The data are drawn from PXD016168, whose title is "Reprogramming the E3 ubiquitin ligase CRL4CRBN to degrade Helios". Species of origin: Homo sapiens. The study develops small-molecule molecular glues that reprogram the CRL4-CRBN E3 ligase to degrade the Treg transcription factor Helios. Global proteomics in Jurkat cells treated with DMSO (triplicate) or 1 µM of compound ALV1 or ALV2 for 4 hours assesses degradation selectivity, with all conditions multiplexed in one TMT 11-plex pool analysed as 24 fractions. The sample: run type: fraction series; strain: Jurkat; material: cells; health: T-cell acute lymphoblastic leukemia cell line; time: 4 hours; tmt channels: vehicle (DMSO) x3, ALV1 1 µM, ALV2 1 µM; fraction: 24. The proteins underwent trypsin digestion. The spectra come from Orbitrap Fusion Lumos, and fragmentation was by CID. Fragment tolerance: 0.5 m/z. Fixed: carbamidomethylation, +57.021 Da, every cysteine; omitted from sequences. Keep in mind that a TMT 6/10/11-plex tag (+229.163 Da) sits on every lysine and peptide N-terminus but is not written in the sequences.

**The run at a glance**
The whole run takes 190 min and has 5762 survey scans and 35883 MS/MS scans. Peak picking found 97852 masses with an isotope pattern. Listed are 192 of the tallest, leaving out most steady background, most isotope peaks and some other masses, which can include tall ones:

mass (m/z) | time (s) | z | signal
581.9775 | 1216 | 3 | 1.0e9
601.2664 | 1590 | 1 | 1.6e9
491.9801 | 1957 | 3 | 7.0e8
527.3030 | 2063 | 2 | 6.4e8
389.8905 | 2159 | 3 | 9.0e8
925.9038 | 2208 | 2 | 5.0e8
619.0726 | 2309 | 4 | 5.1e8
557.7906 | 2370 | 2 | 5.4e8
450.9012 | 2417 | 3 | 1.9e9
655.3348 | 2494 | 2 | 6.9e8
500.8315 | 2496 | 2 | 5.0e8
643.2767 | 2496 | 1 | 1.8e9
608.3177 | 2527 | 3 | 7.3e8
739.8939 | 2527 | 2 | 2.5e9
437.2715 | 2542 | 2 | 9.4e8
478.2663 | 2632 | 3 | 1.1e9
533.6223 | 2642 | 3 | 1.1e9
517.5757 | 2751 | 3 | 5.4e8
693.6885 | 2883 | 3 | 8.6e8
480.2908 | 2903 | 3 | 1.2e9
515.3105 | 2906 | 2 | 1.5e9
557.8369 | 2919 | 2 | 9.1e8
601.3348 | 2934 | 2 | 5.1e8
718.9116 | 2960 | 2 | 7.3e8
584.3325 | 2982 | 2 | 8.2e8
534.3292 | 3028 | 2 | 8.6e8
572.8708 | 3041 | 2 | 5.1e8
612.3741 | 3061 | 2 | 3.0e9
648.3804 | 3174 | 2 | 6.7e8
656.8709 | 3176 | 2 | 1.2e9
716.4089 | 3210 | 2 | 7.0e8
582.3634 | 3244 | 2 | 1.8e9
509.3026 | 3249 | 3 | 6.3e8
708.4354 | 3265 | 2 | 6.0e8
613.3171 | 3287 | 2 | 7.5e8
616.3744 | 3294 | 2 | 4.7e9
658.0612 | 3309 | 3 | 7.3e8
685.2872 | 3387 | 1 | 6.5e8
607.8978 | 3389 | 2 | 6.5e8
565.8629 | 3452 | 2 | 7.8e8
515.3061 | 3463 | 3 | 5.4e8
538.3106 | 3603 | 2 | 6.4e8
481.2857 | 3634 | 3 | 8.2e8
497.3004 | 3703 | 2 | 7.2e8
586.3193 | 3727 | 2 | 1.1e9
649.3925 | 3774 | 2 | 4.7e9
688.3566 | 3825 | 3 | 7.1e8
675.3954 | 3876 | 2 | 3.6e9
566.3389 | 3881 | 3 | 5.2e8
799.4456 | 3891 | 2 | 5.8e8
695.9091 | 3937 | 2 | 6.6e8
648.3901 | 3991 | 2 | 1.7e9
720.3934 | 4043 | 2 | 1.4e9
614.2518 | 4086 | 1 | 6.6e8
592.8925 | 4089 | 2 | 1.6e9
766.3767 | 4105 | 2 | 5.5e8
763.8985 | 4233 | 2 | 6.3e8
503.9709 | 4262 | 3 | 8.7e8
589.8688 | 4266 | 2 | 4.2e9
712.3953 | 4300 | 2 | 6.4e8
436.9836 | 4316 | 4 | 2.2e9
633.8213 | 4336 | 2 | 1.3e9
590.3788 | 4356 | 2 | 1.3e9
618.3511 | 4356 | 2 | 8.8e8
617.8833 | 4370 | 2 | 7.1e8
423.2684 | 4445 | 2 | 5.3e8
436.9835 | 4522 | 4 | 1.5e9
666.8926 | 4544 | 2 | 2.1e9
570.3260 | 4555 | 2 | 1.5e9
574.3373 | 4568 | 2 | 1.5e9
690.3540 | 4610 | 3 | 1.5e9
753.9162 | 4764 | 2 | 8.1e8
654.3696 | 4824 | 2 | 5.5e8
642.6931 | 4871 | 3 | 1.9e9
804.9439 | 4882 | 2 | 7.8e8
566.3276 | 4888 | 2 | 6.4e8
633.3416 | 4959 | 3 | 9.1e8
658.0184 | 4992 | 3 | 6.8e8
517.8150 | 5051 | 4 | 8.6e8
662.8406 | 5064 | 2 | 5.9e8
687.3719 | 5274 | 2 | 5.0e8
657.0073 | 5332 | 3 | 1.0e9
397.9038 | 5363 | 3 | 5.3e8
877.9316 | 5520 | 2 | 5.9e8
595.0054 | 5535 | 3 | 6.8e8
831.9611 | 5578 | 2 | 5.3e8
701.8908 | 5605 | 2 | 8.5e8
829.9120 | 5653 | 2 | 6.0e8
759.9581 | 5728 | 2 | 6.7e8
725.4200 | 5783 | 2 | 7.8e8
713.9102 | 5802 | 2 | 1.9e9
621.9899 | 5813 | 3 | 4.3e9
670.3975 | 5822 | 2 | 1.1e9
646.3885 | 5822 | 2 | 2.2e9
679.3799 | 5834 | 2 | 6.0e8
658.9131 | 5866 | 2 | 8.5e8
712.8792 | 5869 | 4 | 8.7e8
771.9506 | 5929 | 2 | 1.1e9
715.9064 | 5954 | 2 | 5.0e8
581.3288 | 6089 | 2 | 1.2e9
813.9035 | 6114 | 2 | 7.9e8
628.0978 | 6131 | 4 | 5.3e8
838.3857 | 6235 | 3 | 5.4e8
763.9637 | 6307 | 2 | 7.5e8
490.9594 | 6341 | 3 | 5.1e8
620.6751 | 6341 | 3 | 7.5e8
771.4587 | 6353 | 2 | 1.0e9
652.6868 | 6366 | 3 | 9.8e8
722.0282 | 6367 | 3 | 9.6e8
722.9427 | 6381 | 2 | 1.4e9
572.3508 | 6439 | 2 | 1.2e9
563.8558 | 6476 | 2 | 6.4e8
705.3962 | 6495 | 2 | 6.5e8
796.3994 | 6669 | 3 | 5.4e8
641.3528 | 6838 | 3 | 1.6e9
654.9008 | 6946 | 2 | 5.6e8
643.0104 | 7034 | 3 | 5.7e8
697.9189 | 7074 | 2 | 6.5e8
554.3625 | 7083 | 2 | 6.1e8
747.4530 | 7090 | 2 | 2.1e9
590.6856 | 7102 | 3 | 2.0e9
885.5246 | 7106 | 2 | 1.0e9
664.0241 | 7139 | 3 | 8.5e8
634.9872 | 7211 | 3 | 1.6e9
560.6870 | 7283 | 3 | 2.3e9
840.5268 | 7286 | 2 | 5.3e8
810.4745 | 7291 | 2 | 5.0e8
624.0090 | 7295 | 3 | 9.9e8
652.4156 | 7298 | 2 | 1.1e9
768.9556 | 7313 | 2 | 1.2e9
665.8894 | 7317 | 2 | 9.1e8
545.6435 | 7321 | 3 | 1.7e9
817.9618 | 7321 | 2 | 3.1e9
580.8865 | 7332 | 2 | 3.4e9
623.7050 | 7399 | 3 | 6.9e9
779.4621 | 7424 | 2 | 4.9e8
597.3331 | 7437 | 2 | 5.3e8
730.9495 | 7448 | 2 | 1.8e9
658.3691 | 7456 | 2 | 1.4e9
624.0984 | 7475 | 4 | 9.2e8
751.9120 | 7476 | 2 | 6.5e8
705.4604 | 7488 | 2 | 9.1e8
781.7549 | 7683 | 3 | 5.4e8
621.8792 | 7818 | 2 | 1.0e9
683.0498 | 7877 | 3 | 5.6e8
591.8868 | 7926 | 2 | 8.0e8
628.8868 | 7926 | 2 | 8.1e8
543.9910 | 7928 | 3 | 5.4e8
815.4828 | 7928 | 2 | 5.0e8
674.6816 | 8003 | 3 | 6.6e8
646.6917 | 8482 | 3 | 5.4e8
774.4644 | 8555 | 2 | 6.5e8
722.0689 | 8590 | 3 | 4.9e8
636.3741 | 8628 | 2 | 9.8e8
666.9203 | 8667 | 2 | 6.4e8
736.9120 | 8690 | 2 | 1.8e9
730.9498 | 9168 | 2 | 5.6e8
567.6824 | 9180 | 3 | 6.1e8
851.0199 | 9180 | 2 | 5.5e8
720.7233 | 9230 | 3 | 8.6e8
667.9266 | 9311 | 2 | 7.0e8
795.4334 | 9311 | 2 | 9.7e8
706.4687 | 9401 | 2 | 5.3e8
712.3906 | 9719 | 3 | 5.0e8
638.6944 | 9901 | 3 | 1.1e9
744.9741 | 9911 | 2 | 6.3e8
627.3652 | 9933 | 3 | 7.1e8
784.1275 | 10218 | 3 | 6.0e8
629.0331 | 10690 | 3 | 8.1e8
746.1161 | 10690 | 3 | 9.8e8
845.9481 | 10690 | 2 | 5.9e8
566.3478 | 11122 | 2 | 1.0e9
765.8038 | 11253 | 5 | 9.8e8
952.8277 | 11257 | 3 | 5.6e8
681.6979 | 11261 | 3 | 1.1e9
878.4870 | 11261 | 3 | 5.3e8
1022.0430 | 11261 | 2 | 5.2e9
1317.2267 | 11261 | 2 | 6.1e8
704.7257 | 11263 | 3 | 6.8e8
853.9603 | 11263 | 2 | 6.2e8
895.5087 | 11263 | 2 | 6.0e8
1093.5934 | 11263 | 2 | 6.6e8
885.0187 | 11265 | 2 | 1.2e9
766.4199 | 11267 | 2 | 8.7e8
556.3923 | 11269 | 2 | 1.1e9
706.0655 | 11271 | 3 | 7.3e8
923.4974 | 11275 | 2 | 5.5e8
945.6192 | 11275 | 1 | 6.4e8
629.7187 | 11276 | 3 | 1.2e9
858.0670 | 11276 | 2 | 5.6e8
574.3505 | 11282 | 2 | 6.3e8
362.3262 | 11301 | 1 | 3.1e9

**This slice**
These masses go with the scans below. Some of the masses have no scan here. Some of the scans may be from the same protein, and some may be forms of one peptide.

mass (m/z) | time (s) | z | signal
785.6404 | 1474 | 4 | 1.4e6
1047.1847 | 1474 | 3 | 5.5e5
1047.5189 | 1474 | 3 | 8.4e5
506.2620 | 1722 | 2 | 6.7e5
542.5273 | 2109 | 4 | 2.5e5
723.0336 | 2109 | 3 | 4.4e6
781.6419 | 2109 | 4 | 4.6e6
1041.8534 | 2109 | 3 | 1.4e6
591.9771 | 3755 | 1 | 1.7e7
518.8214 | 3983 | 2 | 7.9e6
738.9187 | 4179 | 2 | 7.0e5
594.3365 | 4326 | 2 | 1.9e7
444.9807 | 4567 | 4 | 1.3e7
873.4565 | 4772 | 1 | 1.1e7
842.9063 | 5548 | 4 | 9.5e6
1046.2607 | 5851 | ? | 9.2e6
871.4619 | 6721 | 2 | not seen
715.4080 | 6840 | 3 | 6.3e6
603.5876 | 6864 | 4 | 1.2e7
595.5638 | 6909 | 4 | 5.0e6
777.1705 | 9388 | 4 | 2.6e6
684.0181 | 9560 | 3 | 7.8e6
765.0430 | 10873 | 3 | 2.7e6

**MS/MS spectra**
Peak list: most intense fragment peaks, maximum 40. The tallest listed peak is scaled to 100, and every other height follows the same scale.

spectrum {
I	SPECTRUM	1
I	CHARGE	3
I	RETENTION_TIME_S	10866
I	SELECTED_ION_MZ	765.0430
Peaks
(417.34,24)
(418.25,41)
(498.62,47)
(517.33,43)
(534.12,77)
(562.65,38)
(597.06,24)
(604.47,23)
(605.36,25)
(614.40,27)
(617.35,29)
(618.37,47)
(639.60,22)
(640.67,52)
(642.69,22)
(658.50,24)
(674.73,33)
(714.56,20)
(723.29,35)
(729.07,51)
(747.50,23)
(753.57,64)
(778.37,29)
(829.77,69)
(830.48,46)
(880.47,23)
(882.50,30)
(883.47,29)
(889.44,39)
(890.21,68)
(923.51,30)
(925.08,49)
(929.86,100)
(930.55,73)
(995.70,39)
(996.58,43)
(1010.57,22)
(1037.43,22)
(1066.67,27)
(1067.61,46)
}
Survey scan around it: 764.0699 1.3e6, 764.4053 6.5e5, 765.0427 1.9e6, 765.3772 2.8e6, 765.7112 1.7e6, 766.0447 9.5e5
Top candidate: NFLYDIAGCSGTFTVQN[Deamidated]R
Match confidence: 0.55
Other possibilities: NFLYDIAGCSGTFTVQ[Deamidated]NR (0.30); N[Deamidated]FLYDIAGCSGTFTVQNR (0.10)
The peaks do not settle the modification site.
Marked peaks, assuming the first: 418.25 is y3 | 517.33 is y4 | 618.37 is y5 | 923.51 is y8 | 1010.57 is y9 | 614.40 is y11²⁺ | 604.47 is b3 | 882.50 is b5 | 995.70 is b6 | 1066.67 is b7 | 642.69 is b9²⁺ | 714.56 is b11²⁺ | 747.50 is y6-H2O | 605.36 is y11-H2O²⁺

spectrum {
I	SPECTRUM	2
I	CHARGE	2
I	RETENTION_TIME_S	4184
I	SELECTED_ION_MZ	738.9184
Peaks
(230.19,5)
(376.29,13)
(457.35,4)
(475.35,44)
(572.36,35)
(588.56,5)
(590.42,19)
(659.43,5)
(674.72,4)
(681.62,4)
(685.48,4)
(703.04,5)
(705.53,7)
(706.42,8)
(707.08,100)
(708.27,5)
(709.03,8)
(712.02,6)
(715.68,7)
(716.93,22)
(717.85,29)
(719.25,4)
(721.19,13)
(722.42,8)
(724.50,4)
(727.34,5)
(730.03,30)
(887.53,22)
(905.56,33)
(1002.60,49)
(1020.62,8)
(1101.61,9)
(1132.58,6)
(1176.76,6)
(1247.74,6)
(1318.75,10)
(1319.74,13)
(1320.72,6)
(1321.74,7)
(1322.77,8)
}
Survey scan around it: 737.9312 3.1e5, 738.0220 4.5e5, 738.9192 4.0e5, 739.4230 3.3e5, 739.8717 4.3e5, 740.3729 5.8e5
Top candidate: AGVDSLDDVK
Match confidence: 0.99
Marked peaks: 376.29 is y1 | 475.35 is y2 | 590.42 is y3 | 705.53 is y4 | 905.56 is y6 | 1020.62 is y7 | 1176.76 is y9 | 572.36 is b4 | 659.43 is b5 | 887.53 is b7 | 1002.60 is b8 | 1101.61 is b9 | 730.03 is prec-H2O²⁺

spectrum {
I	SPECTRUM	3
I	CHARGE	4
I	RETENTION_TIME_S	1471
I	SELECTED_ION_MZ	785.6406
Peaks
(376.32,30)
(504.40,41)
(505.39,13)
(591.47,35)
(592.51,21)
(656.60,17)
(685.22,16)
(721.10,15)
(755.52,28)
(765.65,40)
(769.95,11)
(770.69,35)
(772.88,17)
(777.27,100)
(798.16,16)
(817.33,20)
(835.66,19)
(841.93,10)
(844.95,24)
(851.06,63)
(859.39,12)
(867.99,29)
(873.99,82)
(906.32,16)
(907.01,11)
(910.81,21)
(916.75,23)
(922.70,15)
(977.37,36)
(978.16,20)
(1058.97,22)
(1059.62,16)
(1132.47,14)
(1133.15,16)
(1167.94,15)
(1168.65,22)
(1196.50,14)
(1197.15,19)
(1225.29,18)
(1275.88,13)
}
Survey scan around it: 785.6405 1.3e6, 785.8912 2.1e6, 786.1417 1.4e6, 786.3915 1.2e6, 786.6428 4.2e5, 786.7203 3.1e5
Top candidate: GQQQQQQQQGAVGHGYYM[Oxidation]AGGTSQK
Match confidence: 0.90
Marked peaks: 376.32 is y1 | 504.40 is y2 | 591.47 is y3 | 772.88 is y12²⁺ | 851.06 is y14²⁺ | 656.60 is b9²⁺ | 769.95 is b12²⁺ | 977.37 is b16²⁺ | 1058.97 is b17²⁺ | 1132.47 is b18²⁺ | 1167.94 is b19²⁺ | 1196.50 is b20²⁺ | 841.93 is y14-H2O²⁺ | 505.39 is y2 13C

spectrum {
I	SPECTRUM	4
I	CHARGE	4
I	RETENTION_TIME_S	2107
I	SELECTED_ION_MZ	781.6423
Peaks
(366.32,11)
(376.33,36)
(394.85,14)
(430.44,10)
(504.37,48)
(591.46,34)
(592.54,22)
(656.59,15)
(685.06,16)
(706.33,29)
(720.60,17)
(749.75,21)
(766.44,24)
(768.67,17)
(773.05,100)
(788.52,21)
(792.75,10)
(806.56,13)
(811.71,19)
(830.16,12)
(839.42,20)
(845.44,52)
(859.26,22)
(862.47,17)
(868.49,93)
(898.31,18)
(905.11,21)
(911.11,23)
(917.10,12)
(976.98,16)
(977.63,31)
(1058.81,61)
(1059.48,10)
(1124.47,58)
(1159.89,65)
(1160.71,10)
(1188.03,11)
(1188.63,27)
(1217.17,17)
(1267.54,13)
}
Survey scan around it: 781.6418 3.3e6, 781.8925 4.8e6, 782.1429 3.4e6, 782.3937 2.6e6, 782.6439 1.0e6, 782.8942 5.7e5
Against scan 3, this peptide measures about 15.99 Da lighter. Shared peaks include scan 3's b9²⁺, b16²⁺, b17²⁺, y1, y2 and y3. Moved by the same mass, divided by the ion's charge: scan 3's b18²⁺ to 1124.47, b19²⁺ to 1159.89, b20²⁺ to 1188.03.
Top candidate: GQQQQQQQQGAVGHGYYMAGGTSQK
Match confidence: 0.90
Marked peaks: 376.33 is y1 | 504.37 is y2 | 591.46 is y3 | 806.56 is y6 | 656.59 is b9²⁺ | 720.60 is b11²⁺ | 976.98 is b16²⁺ | 1058.81 is b17²⁺ | 1124.47 is b18²⁺ | 1159.89 is b19²⁺ | 1188.03 is b20²⁺ | 1267.54 is b22²⁺ | 788.52 is y6-H2O

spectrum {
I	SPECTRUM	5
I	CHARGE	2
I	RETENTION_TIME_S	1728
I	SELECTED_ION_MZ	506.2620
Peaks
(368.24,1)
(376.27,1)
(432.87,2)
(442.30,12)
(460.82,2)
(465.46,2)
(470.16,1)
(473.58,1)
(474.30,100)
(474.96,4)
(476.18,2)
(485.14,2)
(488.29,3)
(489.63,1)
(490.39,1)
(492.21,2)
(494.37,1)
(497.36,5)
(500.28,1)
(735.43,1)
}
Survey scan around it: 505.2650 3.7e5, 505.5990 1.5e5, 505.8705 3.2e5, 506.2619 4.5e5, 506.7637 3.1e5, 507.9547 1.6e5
Top candidate: none found

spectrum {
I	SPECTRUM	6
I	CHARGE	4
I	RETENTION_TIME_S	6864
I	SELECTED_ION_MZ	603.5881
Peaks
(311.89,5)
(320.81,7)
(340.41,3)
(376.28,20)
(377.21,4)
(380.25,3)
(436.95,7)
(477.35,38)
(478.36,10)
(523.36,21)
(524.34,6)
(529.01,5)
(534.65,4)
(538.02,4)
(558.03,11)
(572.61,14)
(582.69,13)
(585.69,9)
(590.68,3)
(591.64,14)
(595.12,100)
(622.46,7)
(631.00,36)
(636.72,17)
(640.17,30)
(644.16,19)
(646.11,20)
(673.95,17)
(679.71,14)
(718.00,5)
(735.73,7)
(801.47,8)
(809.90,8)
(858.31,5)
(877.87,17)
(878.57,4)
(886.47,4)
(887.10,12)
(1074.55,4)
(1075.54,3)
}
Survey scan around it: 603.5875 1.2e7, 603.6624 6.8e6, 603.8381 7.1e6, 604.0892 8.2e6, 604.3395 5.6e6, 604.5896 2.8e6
Top candidate: IHQDGIHILVNMNGYTK
Match confidence: 0.99
Marked peaks: 376.28 is y1 | 477.35 is y2 | 640.17 is y3 | 320.81 is y3²⁺ | 735.73 is b11²⁺ | 858.31 is b13²⁺ | 886.47 is b14²⁺ | 591.64 is b14³⁺ | 646.11 is b15³⁺ | 679.71 is b16³⁺ | 622.46 is y3-H2O | 572.61 is b8²⁺ or b13³⁺ | 877.87 is b14-H2O²⁺ or b14-NH3²⁺ | 377.21 is y1 13C | 478.36 is y2 13C

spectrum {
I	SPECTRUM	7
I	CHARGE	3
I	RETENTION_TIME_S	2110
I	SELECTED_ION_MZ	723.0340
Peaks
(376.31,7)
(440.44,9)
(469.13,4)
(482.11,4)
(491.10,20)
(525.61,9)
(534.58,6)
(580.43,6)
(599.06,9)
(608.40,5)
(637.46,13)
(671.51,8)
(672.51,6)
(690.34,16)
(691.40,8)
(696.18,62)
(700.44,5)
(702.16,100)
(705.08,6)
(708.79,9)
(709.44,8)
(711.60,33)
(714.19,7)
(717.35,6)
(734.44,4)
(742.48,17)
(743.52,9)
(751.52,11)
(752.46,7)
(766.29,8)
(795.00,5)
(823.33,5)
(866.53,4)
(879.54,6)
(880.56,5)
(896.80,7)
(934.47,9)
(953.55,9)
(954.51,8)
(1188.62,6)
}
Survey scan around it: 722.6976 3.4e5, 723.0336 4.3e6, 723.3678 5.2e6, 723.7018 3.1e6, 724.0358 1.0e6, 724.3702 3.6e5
Top candidate: APSSVAHTSM[Oxidation]SDNGGFK
Match confidence: 0.99
Marked peaks: 376.31 is y1 | 580.43 is y3 | 637.46 is y4 | 751.52 is y5 | 866.53 is y6 | 953.55 is y7 | 671.51 is b5 | 742.48 is b6 | 879.54 is b7 | 440.44 is b7²⁺ | 491.10 is b8²⁺ | 534.58 is b9²⁺ | 708.79 is b12²⁺ | 766.29 is b13²⁺ | 734.44 is y5-NH3 | 525.61 is b9-H2O²⁺ | 599.06 is b10-H2O²⁺ | 743.52 is b6 13C | 752.46 is y5 13C

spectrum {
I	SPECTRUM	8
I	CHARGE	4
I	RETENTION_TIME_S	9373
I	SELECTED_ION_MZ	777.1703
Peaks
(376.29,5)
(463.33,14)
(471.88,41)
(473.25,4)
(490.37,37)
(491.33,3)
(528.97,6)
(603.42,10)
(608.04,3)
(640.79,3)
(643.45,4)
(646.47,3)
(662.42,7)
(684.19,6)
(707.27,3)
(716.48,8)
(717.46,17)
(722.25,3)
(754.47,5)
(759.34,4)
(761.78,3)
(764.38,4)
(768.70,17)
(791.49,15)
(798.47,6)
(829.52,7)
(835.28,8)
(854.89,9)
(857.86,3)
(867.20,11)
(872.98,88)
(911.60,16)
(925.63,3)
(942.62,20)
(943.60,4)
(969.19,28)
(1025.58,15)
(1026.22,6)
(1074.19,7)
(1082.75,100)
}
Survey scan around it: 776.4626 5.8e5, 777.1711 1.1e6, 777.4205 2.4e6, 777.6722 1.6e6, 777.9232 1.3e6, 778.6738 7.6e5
Top candidate: ALSEISESHPNSNLLDLNPQNINK
Match confidence: 0.99
Marked peaks: 376.29 is y1 | 490.37 is y2 | 603.42 is y3 | 717.46 is y4 | 942.62 is y6 | 471.88 is y6²⁺ | 528.97 is y7²⁺ | 798.47 is b13²⁺ | 854.89 is b14²⁺ | 911.60 is b15²⁺ | 969.19 is b16²⁺ | 1025.58 is b17²⁺ | 1082.75 is b18²⁺ | 925.63 is y6-NH3 | 491.33 is y2 13C | 943.60 is y6 13C

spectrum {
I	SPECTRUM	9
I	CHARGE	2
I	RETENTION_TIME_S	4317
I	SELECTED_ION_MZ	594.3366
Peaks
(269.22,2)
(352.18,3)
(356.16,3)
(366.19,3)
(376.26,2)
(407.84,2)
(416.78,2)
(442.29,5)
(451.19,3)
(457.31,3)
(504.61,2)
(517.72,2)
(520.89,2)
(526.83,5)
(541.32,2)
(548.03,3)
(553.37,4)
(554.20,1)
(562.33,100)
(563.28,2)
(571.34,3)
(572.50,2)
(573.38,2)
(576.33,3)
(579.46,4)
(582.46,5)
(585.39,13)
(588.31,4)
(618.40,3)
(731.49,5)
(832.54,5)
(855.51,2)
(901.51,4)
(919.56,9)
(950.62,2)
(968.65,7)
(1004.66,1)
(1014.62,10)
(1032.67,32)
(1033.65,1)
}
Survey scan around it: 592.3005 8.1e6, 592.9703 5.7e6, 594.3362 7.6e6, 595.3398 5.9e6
Top candidate: LM[Oxidation]QITSLH
Match confidence: 0.99
Marked peaks: 269.22 is y2 | 356.16 is y3 | 457.31 is y4 | 618.40 is b3 | 731.49 is b4 | 832.54 is b5 | 919.56 is b6 | 1032.67 is b7 | 901.51 is b6-H2O | 1014.62 is b7-H2O | 585.39 is prec-H2O²⁺ | 1033.65 is b7 13C

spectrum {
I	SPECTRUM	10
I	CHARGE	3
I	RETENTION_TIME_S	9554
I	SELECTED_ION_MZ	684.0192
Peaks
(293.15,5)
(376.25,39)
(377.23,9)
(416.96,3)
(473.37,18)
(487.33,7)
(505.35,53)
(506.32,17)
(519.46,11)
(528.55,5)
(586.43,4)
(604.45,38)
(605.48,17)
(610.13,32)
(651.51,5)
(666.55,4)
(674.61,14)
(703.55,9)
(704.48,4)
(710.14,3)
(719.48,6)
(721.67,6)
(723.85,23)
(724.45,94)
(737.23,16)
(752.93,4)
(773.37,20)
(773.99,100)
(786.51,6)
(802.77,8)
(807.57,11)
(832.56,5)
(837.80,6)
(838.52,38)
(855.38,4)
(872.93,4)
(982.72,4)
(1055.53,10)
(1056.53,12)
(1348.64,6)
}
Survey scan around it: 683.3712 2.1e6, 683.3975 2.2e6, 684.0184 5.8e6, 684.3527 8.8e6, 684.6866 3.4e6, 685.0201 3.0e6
Top candidate: NGMYCSLYEVVEK
Match confidence: 0.99
Marked peaks: 376.25 is y1 | 505.35 is y2 | 604.45 is y3 | 703.55 is y4 | 832.56 is y5 | 416.96 is y5²⁺ | 855.38 is b5 | 1055.53 is b7 | 528.55 is b7²⁺ | 610.13 is b8²⁺ | 674.61 is b9²⁺ | 723.85 is b10²⁺ | 773.37 is b11²⁺ | 837.80 is b12²⁺ | 487.33 is y2-H2O | 586.43 is y3-H2O | 519.46 is b7-H2O²⁺ | 377.23 is y1 13C | 506.32 is y2 13C | 605.48 is y3 13C | 704.48 is y4 13C

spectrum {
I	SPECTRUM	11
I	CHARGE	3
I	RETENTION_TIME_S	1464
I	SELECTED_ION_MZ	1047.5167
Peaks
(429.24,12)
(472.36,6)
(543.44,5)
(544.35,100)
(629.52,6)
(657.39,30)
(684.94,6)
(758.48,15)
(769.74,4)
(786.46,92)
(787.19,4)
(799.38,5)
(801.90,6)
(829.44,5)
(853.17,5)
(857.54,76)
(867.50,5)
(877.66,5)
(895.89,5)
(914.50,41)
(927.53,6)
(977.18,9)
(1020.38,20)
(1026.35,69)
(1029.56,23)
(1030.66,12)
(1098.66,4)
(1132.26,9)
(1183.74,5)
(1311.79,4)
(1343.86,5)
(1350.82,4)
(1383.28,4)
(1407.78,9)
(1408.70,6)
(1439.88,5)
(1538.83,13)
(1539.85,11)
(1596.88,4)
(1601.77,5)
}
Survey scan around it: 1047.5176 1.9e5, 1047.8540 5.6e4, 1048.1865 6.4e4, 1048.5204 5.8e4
Top candidate: GQQQQQQQQGAVGHGYYM[Oxidation]AGGTSQK isolated at M+1
Match confidence: 0.70
Other possibilities: GQQQQQQQQ[Deamidated]GAVGHGYYM[Oxidation]AGGTSQK (0.10)
Deamidation and a 13C precursor both add about 1 Da.
Marked peaks, assuming the first: 1407.78 is y11 | 1601.77 is y13 | 914.50 is y16²⁺ | 543.44 is b3 | 799.38 is b5 | 927.53 is b6 | 1183.74 is b8 | 1311.79 is b9 | 1439.88 is b11 | 1538.83 is b12 | 895.89 is b15²⁺ | 977.18 is b16²⁺ | 1132.26 is b18²⁺ | 1408.70 is y11 13C | 1539.85 is b12 13C

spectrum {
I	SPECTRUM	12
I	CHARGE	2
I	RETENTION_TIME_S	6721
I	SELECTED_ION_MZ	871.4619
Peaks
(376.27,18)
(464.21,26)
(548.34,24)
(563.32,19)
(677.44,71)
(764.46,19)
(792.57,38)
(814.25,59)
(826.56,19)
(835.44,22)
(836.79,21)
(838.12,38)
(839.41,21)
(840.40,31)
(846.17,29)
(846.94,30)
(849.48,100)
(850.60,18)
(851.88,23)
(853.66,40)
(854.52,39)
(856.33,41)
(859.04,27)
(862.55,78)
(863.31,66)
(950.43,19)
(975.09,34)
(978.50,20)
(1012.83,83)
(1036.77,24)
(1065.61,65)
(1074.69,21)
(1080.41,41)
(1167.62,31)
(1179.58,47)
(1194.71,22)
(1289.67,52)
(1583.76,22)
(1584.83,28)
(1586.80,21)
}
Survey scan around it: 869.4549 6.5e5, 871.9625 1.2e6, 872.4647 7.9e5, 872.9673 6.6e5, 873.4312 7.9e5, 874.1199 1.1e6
Top candidate: SFVSNWDEATK
Match confidence: 0.99
Marked peaks: 376.27 is y1 | 548.34 is y3 | 677.44 is y4 | 792.57 is y5 | 978.50 is y6 | 1179.58 is y8 | 464.21 is b2 | 563.32 is b3 | 764.46 is b5 | 950.43 is b6 | 1065.61 is b7 | 1194.71 is b8 | 1074.69 is y7-H2O | 862.55 is prec-H2O²⁺

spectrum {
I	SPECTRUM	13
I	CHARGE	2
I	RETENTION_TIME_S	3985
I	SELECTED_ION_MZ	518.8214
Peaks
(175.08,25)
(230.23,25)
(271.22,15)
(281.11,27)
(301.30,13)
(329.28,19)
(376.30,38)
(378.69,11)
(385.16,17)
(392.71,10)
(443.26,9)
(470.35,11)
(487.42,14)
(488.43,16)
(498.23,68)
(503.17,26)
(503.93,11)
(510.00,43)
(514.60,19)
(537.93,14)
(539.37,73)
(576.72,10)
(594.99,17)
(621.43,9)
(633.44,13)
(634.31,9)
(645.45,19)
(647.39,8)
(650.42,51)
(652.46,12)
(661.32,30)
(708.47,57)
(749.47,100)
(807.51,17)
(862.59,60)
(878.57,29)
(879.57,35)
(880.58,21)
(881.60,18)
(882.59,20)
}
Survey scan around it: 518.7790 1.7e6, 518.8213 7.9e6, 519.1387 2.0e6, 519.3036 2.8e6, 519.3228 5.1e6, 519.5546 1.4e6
Top candidate: VSAYVLR
Match confidence: 0.80
Other possibilities: VSSFVLR (0.20)
More than one peptide fits the precursor and some of the fragments.
Marked peaks, assuming the first: 175.08 is y1 | 621.43 is y5 | 708.47 is y6 | 329.28 is b1 | 487.42 is b3 | 650.42 is b4 | 749.47 is b5 | 862.59 is b6 | 271.22 is y2-NH3 | 301.30 is a1 | 510.00 is prec-H2O²⁺

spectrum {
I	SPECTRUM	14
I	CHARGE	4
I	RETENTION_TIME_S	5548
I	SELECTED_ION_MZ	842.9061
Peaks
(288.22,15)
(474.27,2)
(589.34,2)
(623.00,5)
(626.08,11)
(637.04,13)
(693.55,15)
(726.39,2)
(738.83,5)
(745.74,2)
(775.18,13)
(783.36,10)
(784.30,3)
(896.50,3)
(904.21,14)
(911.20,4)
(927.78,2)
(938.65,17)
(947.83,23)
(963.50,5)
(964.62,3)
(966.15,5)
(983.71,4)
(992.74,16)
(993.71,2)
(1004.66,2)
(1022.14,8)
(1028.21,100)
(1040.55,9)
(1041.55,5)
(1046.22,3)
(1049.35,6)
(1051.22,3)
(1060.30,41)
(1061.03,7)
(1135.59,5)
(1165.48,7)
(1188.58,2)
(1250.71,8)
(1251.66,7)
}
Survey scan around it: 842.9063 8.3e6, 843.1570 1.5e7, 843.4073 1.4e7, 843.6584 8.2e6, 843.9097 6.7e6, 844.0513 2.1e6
Top candidate: TSNLSENCHLYEESPQPIGSLGHDADLR
Match confidence: 0.99
Marked peaks: 288.22 is y2 | 474.27 is y4 | 589.34 is y5 | 726.39 is y6 | 783.36 is y7 | 896.50 is y8 | 1040.55 is y10 | 1250.71 is y12 | 626.08 is y12²⁺ | 911.20 is y17²⁺ | 992.74 is y18²⁺ | 637.04 is b9²⁺ | 693.55 is b10²⁺ | 775.18 is b11²⁺ | 904.21 is b13²⁺ | 947.83 is b14²⁺ | 1060.30 is b16²⁺ | 1028.21 is b26³⁺ | 1188.58 is y21-H2O²⁺ | 938.65 is b14-H2O²⁺ | 784.30 is y7 13C | 1041.55 is y10 13C | 1251.66 is y12 13C

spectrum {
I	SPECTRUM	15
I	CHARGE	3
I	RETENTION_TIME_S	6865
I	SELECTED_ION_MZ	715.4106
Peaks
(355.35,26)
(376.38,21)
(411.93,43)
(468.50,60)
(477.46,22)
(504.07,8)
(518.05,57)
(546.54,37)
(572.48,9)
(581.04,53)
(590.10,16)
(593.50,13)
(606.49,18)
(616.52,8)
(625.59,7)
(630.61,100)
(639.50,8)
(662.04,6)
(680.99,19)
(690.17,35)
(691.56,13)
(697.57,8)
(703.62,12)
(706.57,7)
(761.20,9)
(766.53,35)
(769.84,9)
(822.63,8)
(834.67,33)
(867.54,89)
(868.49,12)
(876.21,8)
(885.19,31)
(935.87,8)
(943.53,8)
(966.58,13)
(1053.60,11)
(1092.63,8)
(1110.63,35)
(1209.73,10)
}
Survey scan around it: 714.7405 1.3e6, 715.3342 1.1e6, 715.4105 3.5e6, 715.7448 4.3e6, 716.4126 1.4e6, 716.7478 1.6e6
Top candidate: GLATHILVGSVTCETK
Match confidence: 0.99
Marked peaks: 376.38 is y1 | 477.46 is y2 | 606.49 is y3 | 766.53 is y4 | 867.54 is y5 | 966.58 is y6 | 1053.60 is y7 | 1110.63 is y8 | 1209.73 is y9 | 662.04 is y10²⁺ | 572.48 is b4 | 355.35 is b5²⁺ | 822.63 is b6 | 411.93 is b6²⁺ | 468.50 is b7²⁺ | 518.05 is b8²⁺ | 546.54 is b9²⁺ | 590.10 is b10²⁺ | 639.50 is b11²⁺ | 690.17 is b12²⁺ | 769.84 is b13²⁺ | 834.67 is b14²⁺ | 885.19 is b15²⁺ | 1092.63 is y8-H2O | 691.56 is b5-H2O | 581.04 is b10-H2O²⁺ | 630.61 is b11-H2O²⁺ | 680.99 is b12-H2O²⁺ | 761.20 is b13-H2O²⁺ | 876.21 is b15-H2O²⁺ | 868.49 is y5 13C

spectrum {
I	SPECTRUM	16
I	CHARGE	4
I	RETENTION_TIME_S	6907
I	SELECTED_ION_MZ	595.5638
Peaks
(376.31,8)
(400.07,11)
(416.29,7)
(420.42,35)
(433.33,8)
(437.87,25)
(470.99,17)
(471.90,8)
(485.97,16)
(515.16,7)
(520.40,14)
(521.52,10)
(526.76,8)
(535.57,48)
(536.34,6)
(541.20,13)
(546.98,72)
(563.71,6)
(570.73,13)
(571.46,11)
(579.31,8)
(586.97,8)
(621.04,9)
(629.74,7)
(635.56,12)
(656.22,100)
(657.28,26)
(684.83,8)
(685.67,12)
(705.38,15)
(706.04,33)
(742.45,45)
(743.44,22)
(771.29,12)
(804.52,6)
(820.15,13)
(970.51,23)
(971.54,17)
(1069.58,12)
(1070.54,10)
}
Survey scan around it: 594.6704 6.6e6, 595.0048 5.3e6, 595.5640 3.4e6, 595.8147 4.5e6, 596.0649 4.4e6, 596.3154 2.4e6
Top candidate: FDSYPMVLGAQHFHSGK
Match confidence: 0.99
Marked peaks: 376.31 is y1 | 433.33 is y2 | 520.40 is y3 | 804.52 is y5 | 570.73 is y8²⁺ | 400.07 is y9³⁺ | 437.87 is y10³⁺ | 705.38 is y11²⁺ | 470.99 is y11³⁺ | 771.29 is y12²⁺ | 546.98 is y13³⁺ | 579.31 is b3 | 742.45 is b4 | 420.42 is b5²⁺ | 970.51 is b6 | 485.97 is b6²⁺ | 416.29 is y2-NH3 | 535.57 is y7²⁺ or b7²⁺ | 656.22 is y10²⁺ or b10²⁺ | 1069.58 is y7 or b7 | 743.44 is b4 13C | 971.54 is b6 13C

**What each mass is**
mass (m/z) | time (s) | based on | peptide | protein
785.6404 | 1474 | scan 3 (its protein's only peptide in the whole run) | GQQQQQQQQGAVGHGYYM[Oxidation]AGGTSQK | AMOTL1 (rests on one peptide)
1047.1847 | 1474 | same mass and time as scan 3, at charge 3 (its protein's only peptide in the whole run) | GQQQQQQQQGAVGHGYYM[Oxidation]AGGTSQK | AMOTL1 (rests on one peptide)
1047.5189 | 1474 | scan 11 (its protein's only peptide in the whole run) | GQQQQQQQQGAVGHGYYM[Oxidation]AGGTSQK isolated at M+1 (uncertain) | AMOTL1, if the peptide is right (rests on one peptide)
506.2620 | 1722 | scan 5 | unassigned | -
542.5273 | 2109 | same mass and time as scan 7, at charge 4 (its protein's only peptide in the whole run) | APSSVAHTSM[Oxidation]SDNGGFK | TSSC4 (rests on one peptide)
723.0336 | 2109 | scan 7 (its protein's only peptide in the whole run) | APSSVAHTSM[Oxidation]SDNGGFK | TSSC4 (rests on one peptide)
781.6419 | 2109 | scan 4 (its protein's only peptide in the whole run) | GQQQQQQQQGAVGHGYYMAGGTSQK | AMOTL1 (rests on one peptide)
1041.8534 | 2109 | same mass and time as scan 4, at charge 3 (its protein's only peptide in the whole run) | GQQQQQQQQGAVGHGYYMAGGTSQK | AMOTL1 (rests on one peptide)
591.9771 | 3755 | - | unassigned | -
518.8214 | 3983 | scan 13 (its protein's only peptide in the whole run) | VSAYVLR (uncertain) | PNMA2, if the peptide is right (rests on one peptide)
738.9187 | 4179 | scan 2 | AGVDSLDDVK | TASOR
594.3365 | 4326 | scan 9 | LM[Oxidation]QITSLH | GMPS
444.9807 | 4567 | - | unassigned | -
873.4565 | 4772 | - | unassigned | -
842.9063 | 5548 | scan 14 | TSNLSENCHLYEESPQPIGSLGHDADLR | TASOR
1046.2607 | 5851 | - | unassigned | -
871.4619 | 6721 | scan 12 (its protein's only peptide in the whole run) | SFVSNWDEATK | RSL1D1 (rests on one peptide)
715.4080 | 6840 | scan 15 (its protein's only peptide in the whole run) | GLATHILVGSVTCETK | RIPOR2 (rests on one peptide)
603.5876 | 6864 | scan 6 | IHQDGIHILVNMNGYTK | OGT
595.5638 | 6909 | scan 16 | FDSYPMVLGAQHFHSGK | TRIM21
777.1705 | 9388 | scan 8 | ALSEISESHPNSNLLDLNPQNINK | AP2B1
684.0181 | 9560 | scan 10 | NGMYCSLYEVVEK | TASOR
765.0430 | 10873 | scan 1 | NFLYDIAGCSGTFTVQN[Deamidated]R (site uncertain) | GMPS

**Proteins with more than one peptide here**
- Scans 1 and 9: 2 peptides of GMP synthase [glutamine-hydrolyzing] (GMPS, P49915). These scans cover residues 205-222 and 498-505 of its 693 residues.
- Scans 2, 10 and 14: 3 peptides of Protein TASOR (TASOR, Q9UK61). These scans cover residues 425-437, 727-754 and 1306-1315 of its 1670 residues.